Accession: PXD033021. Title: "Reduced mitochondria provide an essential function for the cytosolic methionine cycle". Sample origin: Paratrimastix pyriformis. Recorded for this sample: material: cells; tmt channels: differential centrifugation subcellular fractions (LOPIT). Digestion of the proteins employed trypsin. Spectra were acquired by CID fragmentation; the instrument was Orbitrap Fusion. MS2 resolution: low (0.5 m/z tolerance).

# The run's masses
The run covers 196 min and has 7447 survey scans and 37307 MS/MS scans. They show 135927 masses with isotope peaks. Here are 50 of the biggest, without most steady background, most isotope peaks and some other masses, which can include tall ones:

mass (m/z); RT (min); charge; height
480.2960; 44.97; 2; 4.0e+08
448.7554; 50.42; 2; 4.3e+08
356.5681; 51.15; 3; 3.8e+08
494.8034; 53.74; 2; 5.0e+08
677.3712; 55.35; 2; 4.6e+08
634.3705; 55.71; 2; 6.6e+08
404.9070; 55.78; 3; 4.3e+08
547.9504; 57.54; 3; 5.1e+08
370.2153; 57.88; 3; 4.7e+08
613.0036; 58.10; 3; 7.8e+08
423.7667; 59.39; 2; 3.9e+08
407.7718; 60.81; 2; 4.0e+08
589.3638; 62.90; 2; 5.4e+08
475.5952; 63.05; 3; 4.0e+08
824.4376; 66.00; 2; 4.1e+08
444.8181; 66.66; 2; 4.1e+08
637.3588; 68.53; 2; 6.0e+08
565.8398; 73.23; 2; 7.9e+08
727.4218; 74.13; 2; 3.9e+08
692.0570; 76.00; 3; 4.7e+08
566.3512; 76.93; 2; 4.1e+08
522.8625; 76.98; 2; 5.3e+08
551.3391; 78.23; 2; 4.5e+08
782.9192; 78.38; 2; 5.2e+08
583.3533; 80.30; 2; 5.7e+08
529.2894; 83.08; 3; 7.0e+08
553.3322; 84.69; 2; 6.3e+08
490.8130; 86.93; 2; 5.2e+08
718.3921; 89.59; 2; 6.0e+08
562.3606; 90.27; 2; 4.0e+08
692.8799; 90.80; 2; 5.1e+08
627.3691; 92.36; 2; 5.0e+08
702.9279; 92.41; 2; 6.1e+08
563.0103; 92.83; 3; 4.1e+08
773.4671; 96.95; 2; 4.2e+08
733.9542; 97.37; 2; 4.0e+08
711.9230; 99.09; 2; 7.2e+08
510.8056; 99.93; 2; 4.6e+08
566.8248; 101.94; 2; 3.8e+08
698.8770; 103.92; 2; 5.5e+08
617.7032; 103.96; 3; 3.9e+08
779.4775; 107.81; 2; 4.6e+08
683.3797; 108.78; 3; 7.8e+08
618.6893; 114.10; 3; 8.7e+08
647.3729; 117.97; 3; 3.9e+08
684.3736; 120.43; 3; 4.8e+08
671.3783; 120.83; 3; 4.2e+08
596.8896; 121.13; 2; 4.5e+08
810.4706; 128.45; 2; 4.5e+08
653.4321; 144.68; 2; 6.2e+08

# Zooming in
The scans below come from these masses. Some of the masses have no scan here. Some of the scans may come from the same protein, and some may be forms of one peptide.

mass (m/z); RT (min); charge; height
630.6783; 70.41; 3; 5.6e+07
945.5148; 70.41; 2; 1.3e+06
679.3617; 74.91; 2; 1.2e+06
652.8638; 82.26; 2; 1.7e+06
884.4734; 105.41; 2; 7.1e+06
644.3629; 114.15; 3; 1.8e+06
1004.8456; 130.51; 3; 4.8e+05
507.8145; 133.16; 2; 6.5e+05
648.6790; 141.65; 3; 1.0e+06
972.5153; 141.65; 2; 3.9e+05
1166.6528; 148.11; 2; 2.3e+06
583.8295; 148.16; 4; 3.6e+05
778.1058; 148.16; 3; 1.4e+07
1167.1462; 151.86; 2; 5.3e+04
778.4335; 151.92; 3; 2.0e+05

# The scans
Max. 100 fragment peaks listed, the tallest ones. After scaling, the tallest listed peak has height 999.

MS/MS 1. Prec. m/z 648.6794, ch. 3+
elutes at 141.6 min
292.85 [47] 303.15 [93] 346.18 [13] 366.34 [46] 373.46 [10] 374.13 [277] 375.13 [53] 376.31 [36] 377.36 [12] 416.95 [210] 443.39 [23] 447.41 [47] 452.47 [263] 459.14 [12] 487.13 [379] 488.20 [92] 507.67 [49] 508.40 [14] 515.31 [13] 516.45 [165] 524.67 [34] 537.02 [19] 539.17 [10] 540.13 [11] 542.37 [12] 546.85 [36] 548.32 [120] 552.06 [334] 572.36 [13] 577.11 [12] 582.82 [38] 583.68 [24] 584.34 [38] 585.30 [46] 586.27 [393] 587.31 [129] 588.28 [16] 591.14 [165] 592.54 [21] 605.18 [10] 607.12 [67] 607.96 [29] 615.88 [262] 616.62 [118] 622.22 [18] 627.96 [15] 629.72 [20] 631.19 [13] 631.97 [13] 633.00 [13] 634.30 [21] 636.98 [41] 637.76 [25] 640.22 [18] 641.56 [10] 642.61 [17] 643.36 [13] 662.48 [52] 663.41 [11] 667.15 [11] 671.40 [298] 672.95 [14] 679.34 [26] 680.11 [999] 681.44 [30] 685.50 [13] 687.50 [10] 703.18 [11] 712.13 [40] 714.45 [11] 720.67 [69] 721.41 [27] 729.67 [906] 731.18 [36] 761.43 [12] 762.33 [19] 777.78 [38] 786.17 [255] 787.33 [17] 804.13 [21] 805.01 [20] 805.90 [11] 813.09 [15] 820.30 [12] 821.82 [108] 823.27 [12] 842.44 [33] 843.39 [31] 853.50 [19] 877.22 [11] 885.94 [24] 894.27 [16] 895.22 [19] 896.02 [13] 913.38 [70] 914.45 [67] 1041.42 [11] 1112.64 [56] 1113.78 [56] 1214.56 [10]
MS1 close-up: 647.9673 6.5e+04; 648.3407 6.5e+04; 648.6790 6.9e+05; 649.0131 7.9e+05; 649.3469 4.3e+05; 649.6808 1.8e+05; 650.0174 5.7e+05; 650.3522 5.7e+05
Possible sequences:
1) [+42.0106]-MEALVQQAQATFHAK[+229.1629], probability 99%
Source protein: Galactokinase (PAPYR_6471, A0ABQ8UHN6)
What each peak is:
| m/z | ion |
|---|---|
| 292.85 | y3^2 |
| 303.15 | b2 |
| 366.34 | y4^2 |
| 374.13 | b3 |
| 375.13 | b3 iso1 |
| 416.95 | y5^2 |
| 447.41 | y2 |
| 452.47 | y6^2 |
| 487.13 | b4 |
| 488.20 | b4 iso1 |
| 516.45 | y7^2 |
| 552.06 | y8^2 |
| 584.34 | y3 |
| 586.27 | b5 |
| 587.31 | b5 iso1 |
| 591.14 | y14^3 |
| 615.88 | y9^2 |
| 680.11 | y10^2 |
| 729.67 | y11^2 |
| 786.17 | y12^2 |
| 821.82 | y13^2 |
| 842.44 | b7 |
| 885.94 | y14^2 |
| 913.38 | b8 |
| 1112.64 | b10 |

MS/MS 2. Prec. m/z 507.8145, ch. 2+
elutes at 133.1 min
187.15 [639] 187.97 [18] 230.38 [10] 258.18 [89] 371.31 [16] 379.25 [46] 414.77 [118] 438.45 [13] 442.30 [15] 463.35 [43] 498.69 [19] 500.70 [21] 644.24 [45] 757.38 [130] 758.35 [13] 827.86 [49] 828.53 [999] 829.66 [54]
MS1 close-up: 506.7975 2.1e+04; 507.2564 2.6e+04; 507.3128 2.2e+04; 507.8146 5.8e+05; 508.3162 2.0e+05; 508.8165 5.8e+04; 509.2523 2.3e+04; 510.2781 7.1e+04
Possible sequences:
1) [+229.1629]-VIAMIAPA, probability 99%
Source protein: Fe-hydrogenase (PAPYR_8158, A0ABQ8UGQ1)
What each peak is:
| m/z | ion |
|---|---|
| 187.15 | y2 |
| 258.18 | y3 |
| 442.30 | b2 |
| 644.24 | b4 |
| 757.38 | b5 |
| 758.35 | b5 iso1 |
| 828.53 | b6 |
| 829.66 | b6 iso1 |

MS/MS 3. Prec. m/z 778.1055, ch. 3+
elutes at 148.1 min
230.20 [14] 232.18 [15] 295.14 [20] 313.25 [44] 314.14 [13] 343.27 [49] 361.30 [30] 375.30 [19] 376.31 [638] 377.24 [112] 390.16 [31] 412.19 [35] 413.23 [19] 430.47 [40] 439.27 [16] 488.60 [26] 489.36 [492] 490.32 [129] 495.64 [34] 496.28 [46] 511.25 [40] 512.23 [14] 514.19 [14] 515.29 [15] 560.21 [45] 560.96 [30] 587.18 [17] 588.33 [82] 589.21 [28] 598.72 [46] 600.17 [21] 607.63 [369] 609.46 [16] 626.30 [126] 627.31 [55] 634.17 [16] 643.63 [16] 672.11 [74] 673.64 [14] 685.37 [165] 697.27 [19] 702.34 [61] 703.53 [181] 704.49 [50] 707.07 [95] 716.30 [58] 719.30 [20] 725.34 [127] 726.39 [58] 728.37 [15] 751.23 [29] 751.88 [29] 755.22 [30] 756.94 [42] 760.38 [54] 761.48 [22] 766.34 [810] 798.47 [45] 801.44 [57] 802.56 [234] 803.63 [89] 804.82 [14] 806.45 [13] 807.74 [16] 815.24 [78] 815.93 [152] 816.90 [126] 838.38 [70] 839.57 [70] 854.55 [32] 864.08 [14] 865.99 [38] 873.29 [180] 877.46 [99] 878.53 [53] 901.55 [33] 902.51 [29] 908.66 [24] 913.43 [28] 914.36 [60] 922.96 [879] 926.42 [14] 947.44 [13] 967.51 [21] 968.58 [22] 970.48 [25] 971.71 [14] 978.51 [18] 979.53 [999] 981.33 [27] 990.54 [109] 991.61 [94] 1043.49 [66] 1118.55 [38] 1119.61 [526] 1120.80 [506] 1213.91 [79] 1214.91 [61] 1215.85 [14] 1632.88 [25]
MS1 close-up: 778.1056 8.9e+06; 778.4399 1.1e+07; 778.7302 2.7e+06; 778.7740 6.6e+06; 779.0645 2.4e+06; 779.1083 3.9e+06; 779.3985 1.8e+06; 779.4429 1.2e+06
Possible sequences:
1) [+229.1629]-C[+57.0215]PFGSVLEPSQVVDVLK[+229.1629], probability 99%
Source protein: Fe-hydrogenase (PAPYR_8158, A0ABQ8UGQ1)
What each peak is:
| m/z | ion |
|---|---|
| 376.31 | y1 |
| 377.24 | y1 iso1 |
| 390.16 | b1 |
| 489.36 | y2 |
| 490.32 | y2 iso1 |
| 588.33 | y3 |
| 589.21 | y3 iso1 |
| 607.63 | y9^2 |
| 672.11 | y10^2 |
| 703.53 | y4 |
| 704.49 | y4 iso1 |
| 716.30 | b11^2 |
| 756.94 | b12-H2O^2 |
| 760.38 | b5-H2O |
| 761.48 | b5-H2O iso1 |
| 766.34 | b12^2 |
| 802.56 | y5 |
| 803.63 | y5 iso1 |
| 815.93 | b13^2 |
| 873.29 | b14^2 |
| 877.46 | b6 |
| 878.53 | b6 iso1 |
| 901.55 | y6 |
| 922.96 | b15^2 |
| 990.54 | b7 |
| 1119.61 | b8 |
| 1213.91 | y9 |
| 1214.91 | y9 iso1 |

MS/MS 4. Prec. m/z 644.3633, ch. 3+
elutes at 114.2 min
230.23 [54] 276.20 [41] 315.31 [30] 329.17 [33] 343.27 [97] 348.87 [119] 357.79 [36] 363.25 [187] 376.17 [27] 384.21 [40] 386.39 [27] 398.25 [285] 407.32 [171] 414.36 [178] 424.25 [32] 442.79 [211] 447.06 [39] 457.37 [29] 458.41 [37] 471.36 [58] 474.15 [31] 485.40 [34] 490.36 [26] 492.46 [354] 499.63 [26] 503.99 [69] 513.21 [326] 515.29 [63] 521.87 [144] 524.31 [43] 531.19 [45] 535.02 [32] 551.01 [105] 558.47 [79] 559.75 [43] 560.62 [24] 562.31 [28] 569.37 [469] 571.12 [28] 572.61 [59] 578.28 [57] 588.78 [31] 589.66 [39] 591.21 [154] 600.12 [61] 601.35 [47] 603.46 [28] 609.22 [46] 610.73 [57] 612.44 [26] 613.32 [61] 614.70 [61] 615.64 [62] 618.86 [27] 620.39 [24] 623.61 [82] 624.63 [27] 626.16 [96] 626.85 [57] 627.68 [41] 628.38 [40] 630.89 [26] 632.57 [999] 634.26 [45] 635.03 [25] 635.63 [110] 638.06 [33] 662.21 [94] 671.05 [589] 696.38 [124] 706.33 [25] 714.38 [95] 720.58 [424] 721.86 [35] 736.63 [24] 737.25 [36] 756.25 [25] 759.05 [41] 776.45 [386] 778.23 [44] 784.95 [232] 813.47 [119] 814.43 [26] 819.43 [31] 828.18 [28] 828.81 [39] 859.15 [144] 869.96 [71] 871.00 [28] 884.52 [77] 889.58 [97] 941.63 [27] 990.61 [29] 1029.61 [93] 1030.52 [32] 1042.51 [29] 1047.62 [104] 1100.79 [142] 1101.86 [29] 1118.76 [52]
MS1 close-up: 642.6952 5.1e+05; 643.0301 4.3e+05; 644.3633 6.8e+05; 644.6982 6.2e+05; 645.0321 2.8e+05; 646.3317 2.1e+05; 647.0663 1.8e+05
Possible sequences:
1) [+229.1629]-LAAQTVAGTLNAVESTR, probability 99%
Source protein: Heparan-alpha-glucosaminide N-acetyltransferase (PAPYR_8282, A0ABQ8UAY2)
What each peak is:
| m/z | ion |
|---|---|
| 276.20 | y2 |
| 315.31 | a1 |
| 343.27 | b1 |
| 363.25 | y3 |
| 386.39 | a2 |
| 407.32 | b6^2 |
| 414.36 | b2 |
| 442.79 | b7^2 |
| 457.37 | a3 |
| 485.40 | b3 |
| 492.46 | y4 |
| 521.87 | b9^2 |
| 524.31 | y10^2 |
| 551.01 | y11-H2O^2 |
| 569.37 | b10-H2O^2 |
| 591.21 | y5 |
| 635.63 | b11^2 |
| 662.21 | b12-H2O^2 or y6 |
| 671.05 | b12^2 |
| 696.38 | b5-H2O |
| 714.38 | b5 |
| 720.58 | b13^2 |
| 776.45 | y7 |
| 784.95 | b14^2 |
| 813.47 | b6 |
| 814.43 | b6 iso1 |
| 884.52 | b7 |
| 889.58 | y8 |
| 941.63 | b8 |
| 990.61 | y9 |
| 1029.61 | y10-H2O |
| 1047.62 | y10 |

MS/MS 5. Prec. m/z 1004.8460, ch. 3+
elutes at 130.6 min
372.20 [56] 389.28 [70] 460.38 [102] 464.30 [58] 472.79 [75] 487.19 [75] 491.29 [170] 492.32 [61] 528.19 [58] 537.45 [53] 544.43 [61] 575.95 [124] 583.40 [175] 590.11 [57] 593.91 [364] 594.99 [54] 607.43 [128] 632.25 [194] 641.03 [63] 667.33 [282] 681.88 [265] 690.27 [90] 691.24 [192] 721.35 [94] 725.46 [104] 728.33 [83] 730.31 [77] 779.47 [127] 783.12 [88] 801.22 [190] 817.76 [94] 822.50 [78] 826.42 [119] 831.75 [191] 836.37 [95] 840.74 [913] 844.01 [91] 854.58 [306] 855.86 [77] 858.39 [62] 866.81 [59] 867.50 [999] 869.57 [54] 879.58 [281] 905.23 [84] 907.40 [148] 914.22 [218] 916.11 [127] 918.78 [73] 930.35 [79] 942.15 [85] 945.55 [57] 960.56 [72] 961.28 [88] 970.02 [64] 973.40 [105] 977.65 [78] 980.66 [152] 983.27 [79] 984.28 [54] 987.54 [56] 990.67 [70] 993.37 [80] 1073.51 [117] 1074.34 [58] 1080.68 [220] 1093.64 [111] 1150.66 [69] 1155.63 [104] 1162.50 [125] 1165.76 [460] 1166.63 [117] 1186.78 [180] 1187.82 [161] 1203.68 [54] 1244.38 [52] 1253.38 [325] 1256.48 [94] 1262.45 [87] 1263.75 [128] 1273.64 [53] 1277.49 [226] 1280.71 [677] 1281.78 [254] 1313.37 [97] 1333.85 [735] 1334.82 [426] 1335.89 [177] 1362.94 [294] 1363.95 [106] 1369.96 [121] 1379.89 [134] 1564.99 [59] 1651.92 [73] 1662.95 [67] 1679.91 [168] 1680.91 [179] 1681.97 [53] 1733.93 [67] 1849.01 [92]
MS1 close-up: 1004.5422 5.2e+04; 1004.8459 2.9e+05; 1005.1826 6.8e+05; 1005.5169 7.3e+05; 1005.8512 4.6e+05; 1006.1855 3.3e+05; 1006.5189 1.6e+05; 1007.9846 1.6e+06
Possible sequences:
1) [+229.1629]-AATAWAGSQLFPQQATM[+15.9949]QGTNFALTR, probability 99%
Source protein: Fe-hydrogenase (PAPYR_8158, A0ABQ8UGQ1)
What each peak is:
| m/z | ion |
|---|---|
| 389.28 | y3 |
| 460.38 | y4 |
| 544.43 | b4 |
| 593.91 | b10^2 |
| 607.43 | y5 |
| 721.35 | y6 |
| 728.33 | y13^2 |
| 730.31 | b5 |
| 783.12 | y14-H2O^2 |
| 822.50 | y7 |
| 831.75 | y15-H2O^2 |
| 840.74 | y15^2 |
| 844.01 | b14^2 |
| 858.39 | b7 |
| 879.58 | y8 |
| 905.23 | y16-H2O^2 |
| 914.22 | y16^2 |
| 930.35 | b16^2 |
| 945.55 | b8 |
| 990.67 | y9-NH3 |
| 1073.51 | b9 |
| 1074.34 | b9 iso1 |
| 1186.78 | b10 |
| 1187.82 | b10 iso1 |
| 1203.68 | b21^2 |
| 1277.49 | b22^2 |
| 1333.85 | b11 |
| 1334.82 | b11 iso1 |
| 1662.95 | y15-NH3 |
| 1679.91 | y15 |
| 1680.91 | y15 iso1 |

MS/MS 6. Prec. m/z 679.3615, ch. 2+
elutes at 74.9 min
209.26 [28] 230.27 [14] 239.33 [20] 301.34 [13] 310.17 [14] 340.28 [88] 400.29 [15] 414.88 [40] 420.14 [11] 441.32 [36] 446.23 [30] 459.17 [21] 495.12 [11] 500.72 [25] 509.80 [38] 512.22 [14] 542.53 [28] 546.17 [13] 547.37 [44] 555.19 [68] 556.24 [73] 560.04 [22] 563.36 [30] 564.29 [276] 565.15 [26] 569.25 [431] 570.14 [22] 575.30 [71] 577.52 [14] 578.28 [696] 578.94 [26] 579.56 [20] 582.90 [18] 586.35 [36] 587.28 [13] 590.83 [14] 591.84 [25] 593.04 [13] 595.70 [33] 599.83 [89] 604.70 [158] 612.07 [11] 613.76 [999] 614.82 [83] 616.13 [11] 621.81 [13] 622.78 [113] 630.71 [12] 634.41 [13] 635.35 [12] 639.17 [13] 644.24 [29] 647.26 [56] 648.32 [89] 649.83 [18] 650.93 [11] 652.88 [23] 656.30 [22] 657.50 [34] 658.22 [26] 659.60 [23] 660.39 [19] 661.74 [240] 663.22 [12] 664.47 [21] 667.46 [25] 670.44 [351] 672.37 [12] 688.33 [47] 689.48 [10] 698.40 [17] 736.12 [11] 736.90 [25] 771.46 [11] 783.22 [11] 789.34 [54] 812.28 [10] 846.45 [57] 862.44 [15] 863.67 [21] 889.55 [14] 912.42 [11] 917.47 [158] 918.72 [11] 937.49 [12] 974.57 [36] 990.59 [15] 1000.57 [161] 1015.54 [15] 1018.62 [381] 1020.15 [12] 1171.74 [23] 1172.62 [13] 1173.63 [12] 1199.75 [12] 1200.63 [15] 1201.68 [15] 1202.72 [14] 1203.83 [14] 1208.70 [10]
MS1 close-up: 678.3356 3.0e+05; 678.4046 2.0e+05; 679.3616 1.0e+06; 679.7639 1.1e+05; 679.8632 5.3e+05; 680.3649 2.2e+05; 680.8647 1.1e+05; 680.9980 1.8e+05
Possible sequences:
1) [+229.1629]-SEEITGATHAL, probability 99%
Source protein: Transcriptional Coactivator p15 (PC4) (PAPYR_9737, A0ABQ8UD90)
What each peak is:
| m/z | ion |
|---|---|
| 340.28 | y3 |
| 441.32 | y4 |
| 446.23 | b2 |
| 547.37 | a3 |
| 569.25 | y6 |
| 570.14 | y6 iso1 |
| 575.30 | b3 |
| 578.28 | b9^2 |
| 613.76 | b10^2 |
| 688.33 | b4 |
| 689.48 | b4 iso1 |
| 789.34 | b5 |
| 846.45 | b6 |
| 917.47 | b7 |
| 1000.57 | b8-H2O |
| 1018.62 | b8 |

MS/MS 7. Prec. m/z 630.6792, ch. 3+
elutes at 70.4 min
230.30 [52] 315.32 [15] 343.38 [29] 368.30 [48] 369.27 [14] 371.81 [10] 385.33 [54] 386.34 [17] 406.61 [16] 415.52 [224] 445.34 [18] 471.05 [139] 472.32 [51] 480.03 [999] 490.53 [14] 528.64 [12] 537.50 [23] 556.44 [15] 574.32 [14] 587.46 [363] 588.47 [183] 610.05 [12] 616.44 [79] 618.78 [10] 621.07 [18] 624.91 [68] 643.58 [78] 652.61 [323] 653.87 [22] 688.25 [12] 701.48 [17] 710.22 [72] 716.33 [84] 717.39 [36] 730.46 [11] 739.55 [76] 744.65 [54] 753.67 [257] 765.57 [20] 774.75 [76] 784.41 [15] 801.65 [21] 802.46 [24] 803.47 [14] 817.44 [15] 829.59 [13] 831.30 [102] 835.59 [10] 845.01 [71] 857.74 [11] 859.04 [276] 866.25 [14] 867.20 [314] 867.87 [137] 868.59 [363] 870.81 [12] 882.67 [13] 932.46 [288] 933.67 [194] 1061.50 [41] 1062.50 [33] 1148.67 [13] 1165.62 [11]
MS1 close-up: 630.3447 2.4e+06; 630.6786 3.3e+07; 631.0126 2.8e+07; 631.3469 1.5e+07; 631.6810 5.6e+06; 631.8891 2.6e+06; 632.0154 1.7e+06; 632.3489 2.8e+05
Possible sequences:
1) [+229.1629]-LEDETDESK[+229.1629]PLR, probability 99%
Source protein: Fe-hydrogenase (PAPYR_8158, A0ABQ8UGQ1)
What each peak is:
| m/z | ion |
|---|---|
| 343.38 | b1 |
| 368.30 | y3-NH3 |
| 369.27 | y3-NH3 iso1 |
| 385.33 | y3 |
| 386.34 | y3 iso1 |
| 415.52 | y5^2 |
| 471.05 | y6-H2O^2 |
| 472.32 | b2 |
| 480.03 | y6^2 |
| 537.50 | y7^2 |
| 587.46 | b3 |
| 588.47 | b3 iso1 |
| 624.91 | precursor-H2O^3 |
| 643.58 | y9-H2O^2 |
| 652.61 | y9^2 |
| 710.22 | y10^2 |
| 716.33 | b4 |
| 717.39 | b4 iso1 |
| 744.65 | b9-H2O^2 |
| 753.67 | b9^2 |
| 765.57 | y11-H2O^2 |
| 774.75 | y11^2 |
| 932.46 | b6 |
| 1061.50 | b7 |
| 1062.50 | b7 iso1 |

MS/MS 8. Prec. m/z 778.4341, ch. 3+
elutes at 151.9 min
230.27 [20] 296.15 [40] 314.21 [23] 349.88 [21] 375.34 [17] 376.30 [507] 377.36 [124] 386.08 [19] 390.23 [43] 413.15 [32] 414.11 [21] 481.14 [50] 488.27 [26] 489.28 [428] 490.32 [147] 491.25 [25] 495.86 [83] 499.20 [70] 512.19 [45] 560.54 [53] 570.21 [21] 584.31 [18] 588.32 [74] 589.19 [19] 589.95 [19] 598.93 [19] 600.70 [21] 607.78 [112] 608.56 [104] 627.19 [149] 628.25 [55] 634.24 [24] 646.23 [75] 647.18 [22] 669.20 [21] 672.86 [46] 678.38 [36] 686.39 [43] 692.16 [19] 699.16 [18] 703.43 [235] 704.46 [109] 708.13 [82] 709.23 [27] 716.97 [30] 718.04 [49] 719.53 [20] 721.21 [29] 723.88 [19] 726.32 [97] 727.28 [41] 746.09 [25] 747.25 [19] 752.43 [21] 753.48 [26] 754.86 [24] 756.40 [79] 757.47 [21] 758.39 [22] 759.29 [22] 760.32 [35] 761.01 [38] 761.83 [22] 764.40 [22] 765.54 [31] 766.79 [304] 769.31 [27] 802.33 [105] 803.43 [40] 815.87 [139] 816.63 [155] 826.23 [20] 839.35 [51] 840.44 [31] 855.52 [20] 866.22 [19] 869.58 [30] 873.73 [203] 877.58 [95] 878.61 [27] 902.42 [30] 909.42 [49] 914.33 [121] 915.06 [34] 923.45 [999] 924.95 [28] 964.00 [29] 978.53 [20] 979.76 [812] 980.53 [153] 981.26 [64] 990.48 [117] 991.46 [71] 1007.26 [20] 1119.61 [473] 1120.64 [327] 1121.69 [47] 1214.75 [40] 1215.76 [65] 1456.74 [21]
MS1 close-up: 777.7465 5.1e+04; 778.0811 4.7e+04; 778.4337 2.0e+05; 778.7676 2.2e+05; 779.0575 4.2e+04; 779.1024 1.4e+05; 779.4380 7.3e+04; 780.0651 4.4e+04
Against scan 3, the neutral mass is about 0.99 Da heavier. Recurring here: scan 3's b14^2, b15^2, y1, y2, y3, y4, y5 and y9^2.
Possible sequences:
1) [+229.1629]-C[+57.0215]PFGSVLEPSQ[+0.9840]VVDVLK[+229.1629], probability 95%
Source protein: Fe-hydrogenase (PAPYR_8158, A0ABQ8UGQ1)
What each peak is:
| m/z | ion |
|---|---|
| 376.30 | y1 |
| 377.36 | y1 iso1 |
| 390.23 | b1 |
| 489.28 | y2 |
| 490.32 | y2 iso1 |
| 495.86 | b7^2 |
| 588.32 | y3 |
| 589.19 | y3 iso1 |
| 607.78 | y9^2 |
| 634.24 | b3 |
| 686.39 | y4-NH3 |
| 703.43 | y4 |
| 704.46 | y4 iso1 |
| 708.13 | b11-H2O^2 |
| 716.97 | b11^2 |
| 760.32 | b5-H2O |
| 766.79 | b12^2 |
| 802.33 | y5 |
| 803.43 | y5 iso1 |
| 815.87 | b13^2 |
| 873.73 | b14^2 |
| 877.58 | b6 |
| 878.61 | b6 iso1 |
| 923.45 | b15^2 |
| 979.76 | b16^2 |
| 990.48 | b7 |
| 991.46 | b7 iso1 |
| 1119.61 | b8 |
| 1120.64 | b8 iso1 |
| 1214.75 | y9 |
| 1456.74 | y11 |

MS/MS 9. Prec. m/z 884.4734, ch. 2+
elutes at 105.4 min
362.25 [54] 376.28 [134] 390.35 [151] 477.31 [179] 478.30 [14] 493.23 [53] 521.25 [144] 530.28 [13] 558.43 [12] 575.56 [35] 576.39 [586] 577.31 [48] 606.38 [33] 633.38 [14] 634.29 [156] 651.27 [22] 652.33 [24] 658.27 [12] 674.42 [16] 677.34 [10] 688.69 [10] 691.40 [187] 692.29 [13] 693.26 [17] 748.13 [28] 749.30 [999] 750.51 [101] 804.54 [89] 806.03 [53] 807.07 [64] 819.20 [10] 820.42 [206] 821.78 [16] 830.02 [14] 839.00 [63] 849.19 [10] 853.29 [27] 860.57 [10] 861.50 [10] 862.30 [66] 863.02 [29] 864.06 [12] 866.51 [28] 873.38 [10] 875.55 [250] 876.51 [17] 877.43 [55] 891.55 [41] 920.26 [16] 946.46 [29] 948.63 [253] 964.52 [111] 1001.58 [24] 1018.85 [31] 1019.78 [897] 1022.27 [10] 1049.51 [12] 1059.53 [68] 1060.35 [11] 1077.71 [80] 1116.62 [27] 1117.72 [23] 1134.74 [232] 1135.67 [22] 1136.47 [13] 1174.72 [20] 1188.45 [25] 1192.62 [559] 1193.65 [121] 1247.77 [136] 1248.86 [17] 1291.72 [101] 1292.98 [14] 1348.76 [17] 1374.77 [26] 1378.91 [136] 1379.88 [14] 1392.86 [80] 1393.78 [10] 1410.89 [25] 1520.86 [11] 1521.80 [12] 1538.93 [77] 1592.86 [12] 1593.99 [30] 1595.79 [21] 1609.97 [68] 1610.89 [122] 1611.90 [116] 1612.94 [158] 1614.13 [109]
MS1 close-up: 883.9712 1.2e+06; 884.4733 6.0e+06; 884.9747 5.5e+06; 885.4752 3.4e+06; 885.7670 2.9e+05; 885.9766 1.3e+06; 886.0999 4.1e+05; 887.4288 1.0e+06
Possible sequences:
1) [+229.1629]-C[+57.0215]MLDAGSIDVTK[+229.1629], probability 99%
Source protein: Fe-hydrogenase (PAPYR_8158, A0ABQ8UGQ1)
What each peak is:
| m/z | ion |
|---|---|
| 362.25 | a1 |
| 376.28 | y1 |
| 390.35 | b1 |
| 477.31 | y2 |
| 478.30 | y2 iso1 |
| 493.23 | a2 |
| 521.25 | b2 |
| 576.39 | y3 |
| 577.31 | y3 iso1 |
| 606.38 | a3 |
| 634.29 | b3 |
| 691.40 | y4 |
| 692.29 | y4 iso1 |
| 749.30 | b4 |
| 804.54 | y5 |
| 820.42 | b5 |
| 875.55 | precursor-H2O^2 |
| 877.43 | b6 |
| 891.55 | y6 |
| 946.46 | b7-H2O |
| 948.63 | y7 |
| 964.52 | b7 |
| 1001.58 | y8-H2O |
| 1019.78 | y8 |
| 1059.53 | b8-H2O |
| 1060.35 | b8-H2O iso1 |
| 1077.71 | b8 |
| 1116.62 | y9-H2O |
| 1134.74 | y9 |
| 1135.67 | y9 iso1 |
| 1174.72 | b9-H2O |
| 1192.62 | b9 |
| 1193.65 | b9 iso1 |
| 1247.77 | y10 |
| 1248.86 | y10 iso1 |
| 1291.72 | b10 |
| 1374.77 | b11-H2O |
| 1378.91 | y11 |
| 1379.88 | y11 iso1 |
| 1392.86 | b11 |
| 1393.78 | b11 iso1 |

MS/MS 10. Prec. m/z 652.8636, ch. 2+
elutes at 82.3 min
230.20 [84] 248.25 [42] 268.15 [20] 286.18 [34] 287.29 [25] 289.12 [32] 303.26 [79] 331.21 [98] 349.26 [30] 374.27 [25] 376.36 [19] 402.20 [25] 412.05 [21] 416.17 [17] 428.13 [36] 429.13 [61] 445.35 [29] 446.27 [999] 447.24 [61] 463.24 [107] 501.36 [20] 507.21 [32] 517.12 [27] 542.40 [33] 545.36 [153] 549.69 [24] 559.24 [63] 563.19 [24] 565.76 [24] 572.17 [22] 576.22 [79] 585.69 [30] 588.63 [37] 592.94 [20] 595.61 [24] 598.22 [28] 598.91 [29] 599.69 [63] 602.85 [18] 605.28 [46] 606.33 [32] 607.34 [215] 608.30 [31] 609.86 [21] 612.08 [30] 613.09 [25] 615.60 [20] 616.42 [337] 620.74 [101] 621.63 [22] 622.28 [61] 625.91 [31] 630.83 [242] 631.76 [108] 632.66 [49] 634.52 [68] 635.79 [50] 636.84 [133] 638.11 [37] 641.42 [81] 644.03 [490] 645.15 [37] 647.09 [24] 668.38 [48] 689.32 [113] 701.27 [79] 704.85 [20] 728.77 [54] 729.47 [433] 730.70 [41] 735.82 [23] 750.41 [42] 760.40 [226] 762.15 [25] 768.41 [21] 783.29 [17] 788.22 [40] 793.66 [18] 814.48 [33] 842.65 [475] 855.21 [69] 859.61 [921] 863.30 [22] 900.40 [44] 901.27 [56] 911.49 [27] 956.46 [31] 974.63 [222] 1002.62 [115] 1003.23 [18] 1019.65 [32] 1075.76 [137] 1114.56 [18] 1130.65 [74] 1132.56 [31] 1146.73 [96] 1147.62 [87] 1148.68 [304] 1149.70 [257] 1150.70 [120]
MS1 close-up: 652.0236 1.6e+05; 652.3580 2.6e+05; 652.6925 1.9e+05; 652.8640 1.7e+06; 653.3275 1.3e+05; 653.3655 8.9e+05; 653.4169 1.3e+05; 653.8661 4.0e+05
Possible sequences:
1) [+229.1629]-TDVALLC[+57.0215]QR, probability 99%
Source protein: Galactokinase (PAPYR_6471, A0ABQ8UHN6)
What each peak is:
| m/z | ion |
|---|---|
| 286.18 | y2-NH3 |
| 331.21 | b1 |
| 446.27 | b2 |
| 447.24 | b2 iso1 |
| 463.24 | y3 |
| 545.36 | b3 |
| 616.42 | b4 |
| 644.03 | precursor-H2O^2 |
| 689.32 | y5 |
| 729.47 | b5 |
| 760.40 | y6 |
| 842.65 | b6 |
| 859.61 | y7 |
| 974.63 | y8 |
| 1002.62 | b7 |
| 1130.65 | b8 |

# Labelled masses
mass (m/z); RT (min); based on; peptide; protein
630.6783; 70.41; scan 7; [+229.1629]-LEDETDESK[+229.1629]PLR; Fe-hydrogenase (A0ABQ8UGQ1)
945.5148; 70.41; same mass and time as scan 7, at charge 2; [+229.1629]-LEDETDESK[+229.1629]PLR; Fe-hydrogenase (A0ABQ8UGQ1)
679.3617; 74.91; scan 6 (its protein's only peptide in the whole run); [+229.1629]-SEEITGATHAL; Transcriptional Coactivator p15 (PC4) (A0ABQ8UD90) (rests on one peptide)
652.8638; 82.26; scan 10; [+229.1629]-TDVALLC[+57.0215]QR; Galactokinase (A0ABQ8UHN6)
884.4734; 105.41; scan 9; [+229.1629]-C[+57.0215]MLDAGSIDVTK[+229.1629]; Fe-hydrogenase (A0ABQ8UGQ1)
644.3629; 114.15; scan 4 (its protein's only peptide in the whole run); [+229.1629]-LAAQTVAGTLNAVESTR; Heparan-alpha-glucosaminide N-acetyltransferase (A0ABQ8UAY2) (rests on one peptide)
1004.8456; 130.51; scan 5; [+229.1629]-AATAWAGSQLFPQQATM[+15.9949]QGTNFALTR; Fe-hydrogenase (A0ABQ8UGQ1)
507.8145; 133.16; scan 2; [+229.1629]-VIAMIAPA; Fe-hydrogenase (A0ABQ8UGQ1)
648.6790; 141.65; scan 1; [+42.0106]-MEALVQQAQATFHAK[+229.1629]; Galactokinase (A0ABQ8UHN6)
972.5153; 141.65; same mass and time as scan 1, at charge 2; [+42.0106]-MEALVQQAQATFHAK[+229.1629]; Galactokinase (A0ABQ8UHN6)
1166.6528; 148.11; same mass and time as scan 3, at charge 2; [+229.1629]-C[+57.0215]PFGSVLEPSQVVDVLK[+229.1629]; Fe-hydrogenase (A0ABQ8UGQ1)
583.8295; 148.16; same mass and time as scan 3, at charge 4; [+229.1629]-C[+57.0215]PFGSVLEPSQVVDVLK[+229.1629]; Fe-hydrogenase (A0ABQ8UGQ1)
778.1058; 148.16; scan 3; [+229.1629]-C[+57.0215]PFGSVLEPSQVVDVLK[+229.1629]; Fe-hydrogenase (A0ABQ8UGQ1)
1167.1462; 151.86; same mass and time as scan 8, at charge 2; [+229.1629]-C[+57.0215]PFGSVLEPSQ[+0.9840]VVDVLK[+229.1629]; Fe-hydrogenase (A0ABQ8UGQ1)
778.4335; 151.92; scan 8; [+229.1629]-C[+57.0215]PFGSVLEPSQ[+0.9840]VVDVLK[+229.1629]; Fe-hydrogenase (A0ABQ8UGQ1)

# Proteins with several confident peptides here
- Scans 1 and 10: 2 peptides of Galactokinase (PAPYR_6471, A0ABQ8UHN6). These scans cover residues 1-15 and 170-178 of its 467 residues.
- Scans 2, 3, 5, 7, 8 and 9: 5 peptides of Fe-hydrogenase (PAPYR_8158, A0ABQ8UGQ1). These scans cover residues 72-83, 209-225, 233-240 and 370-407 of its 592 residues.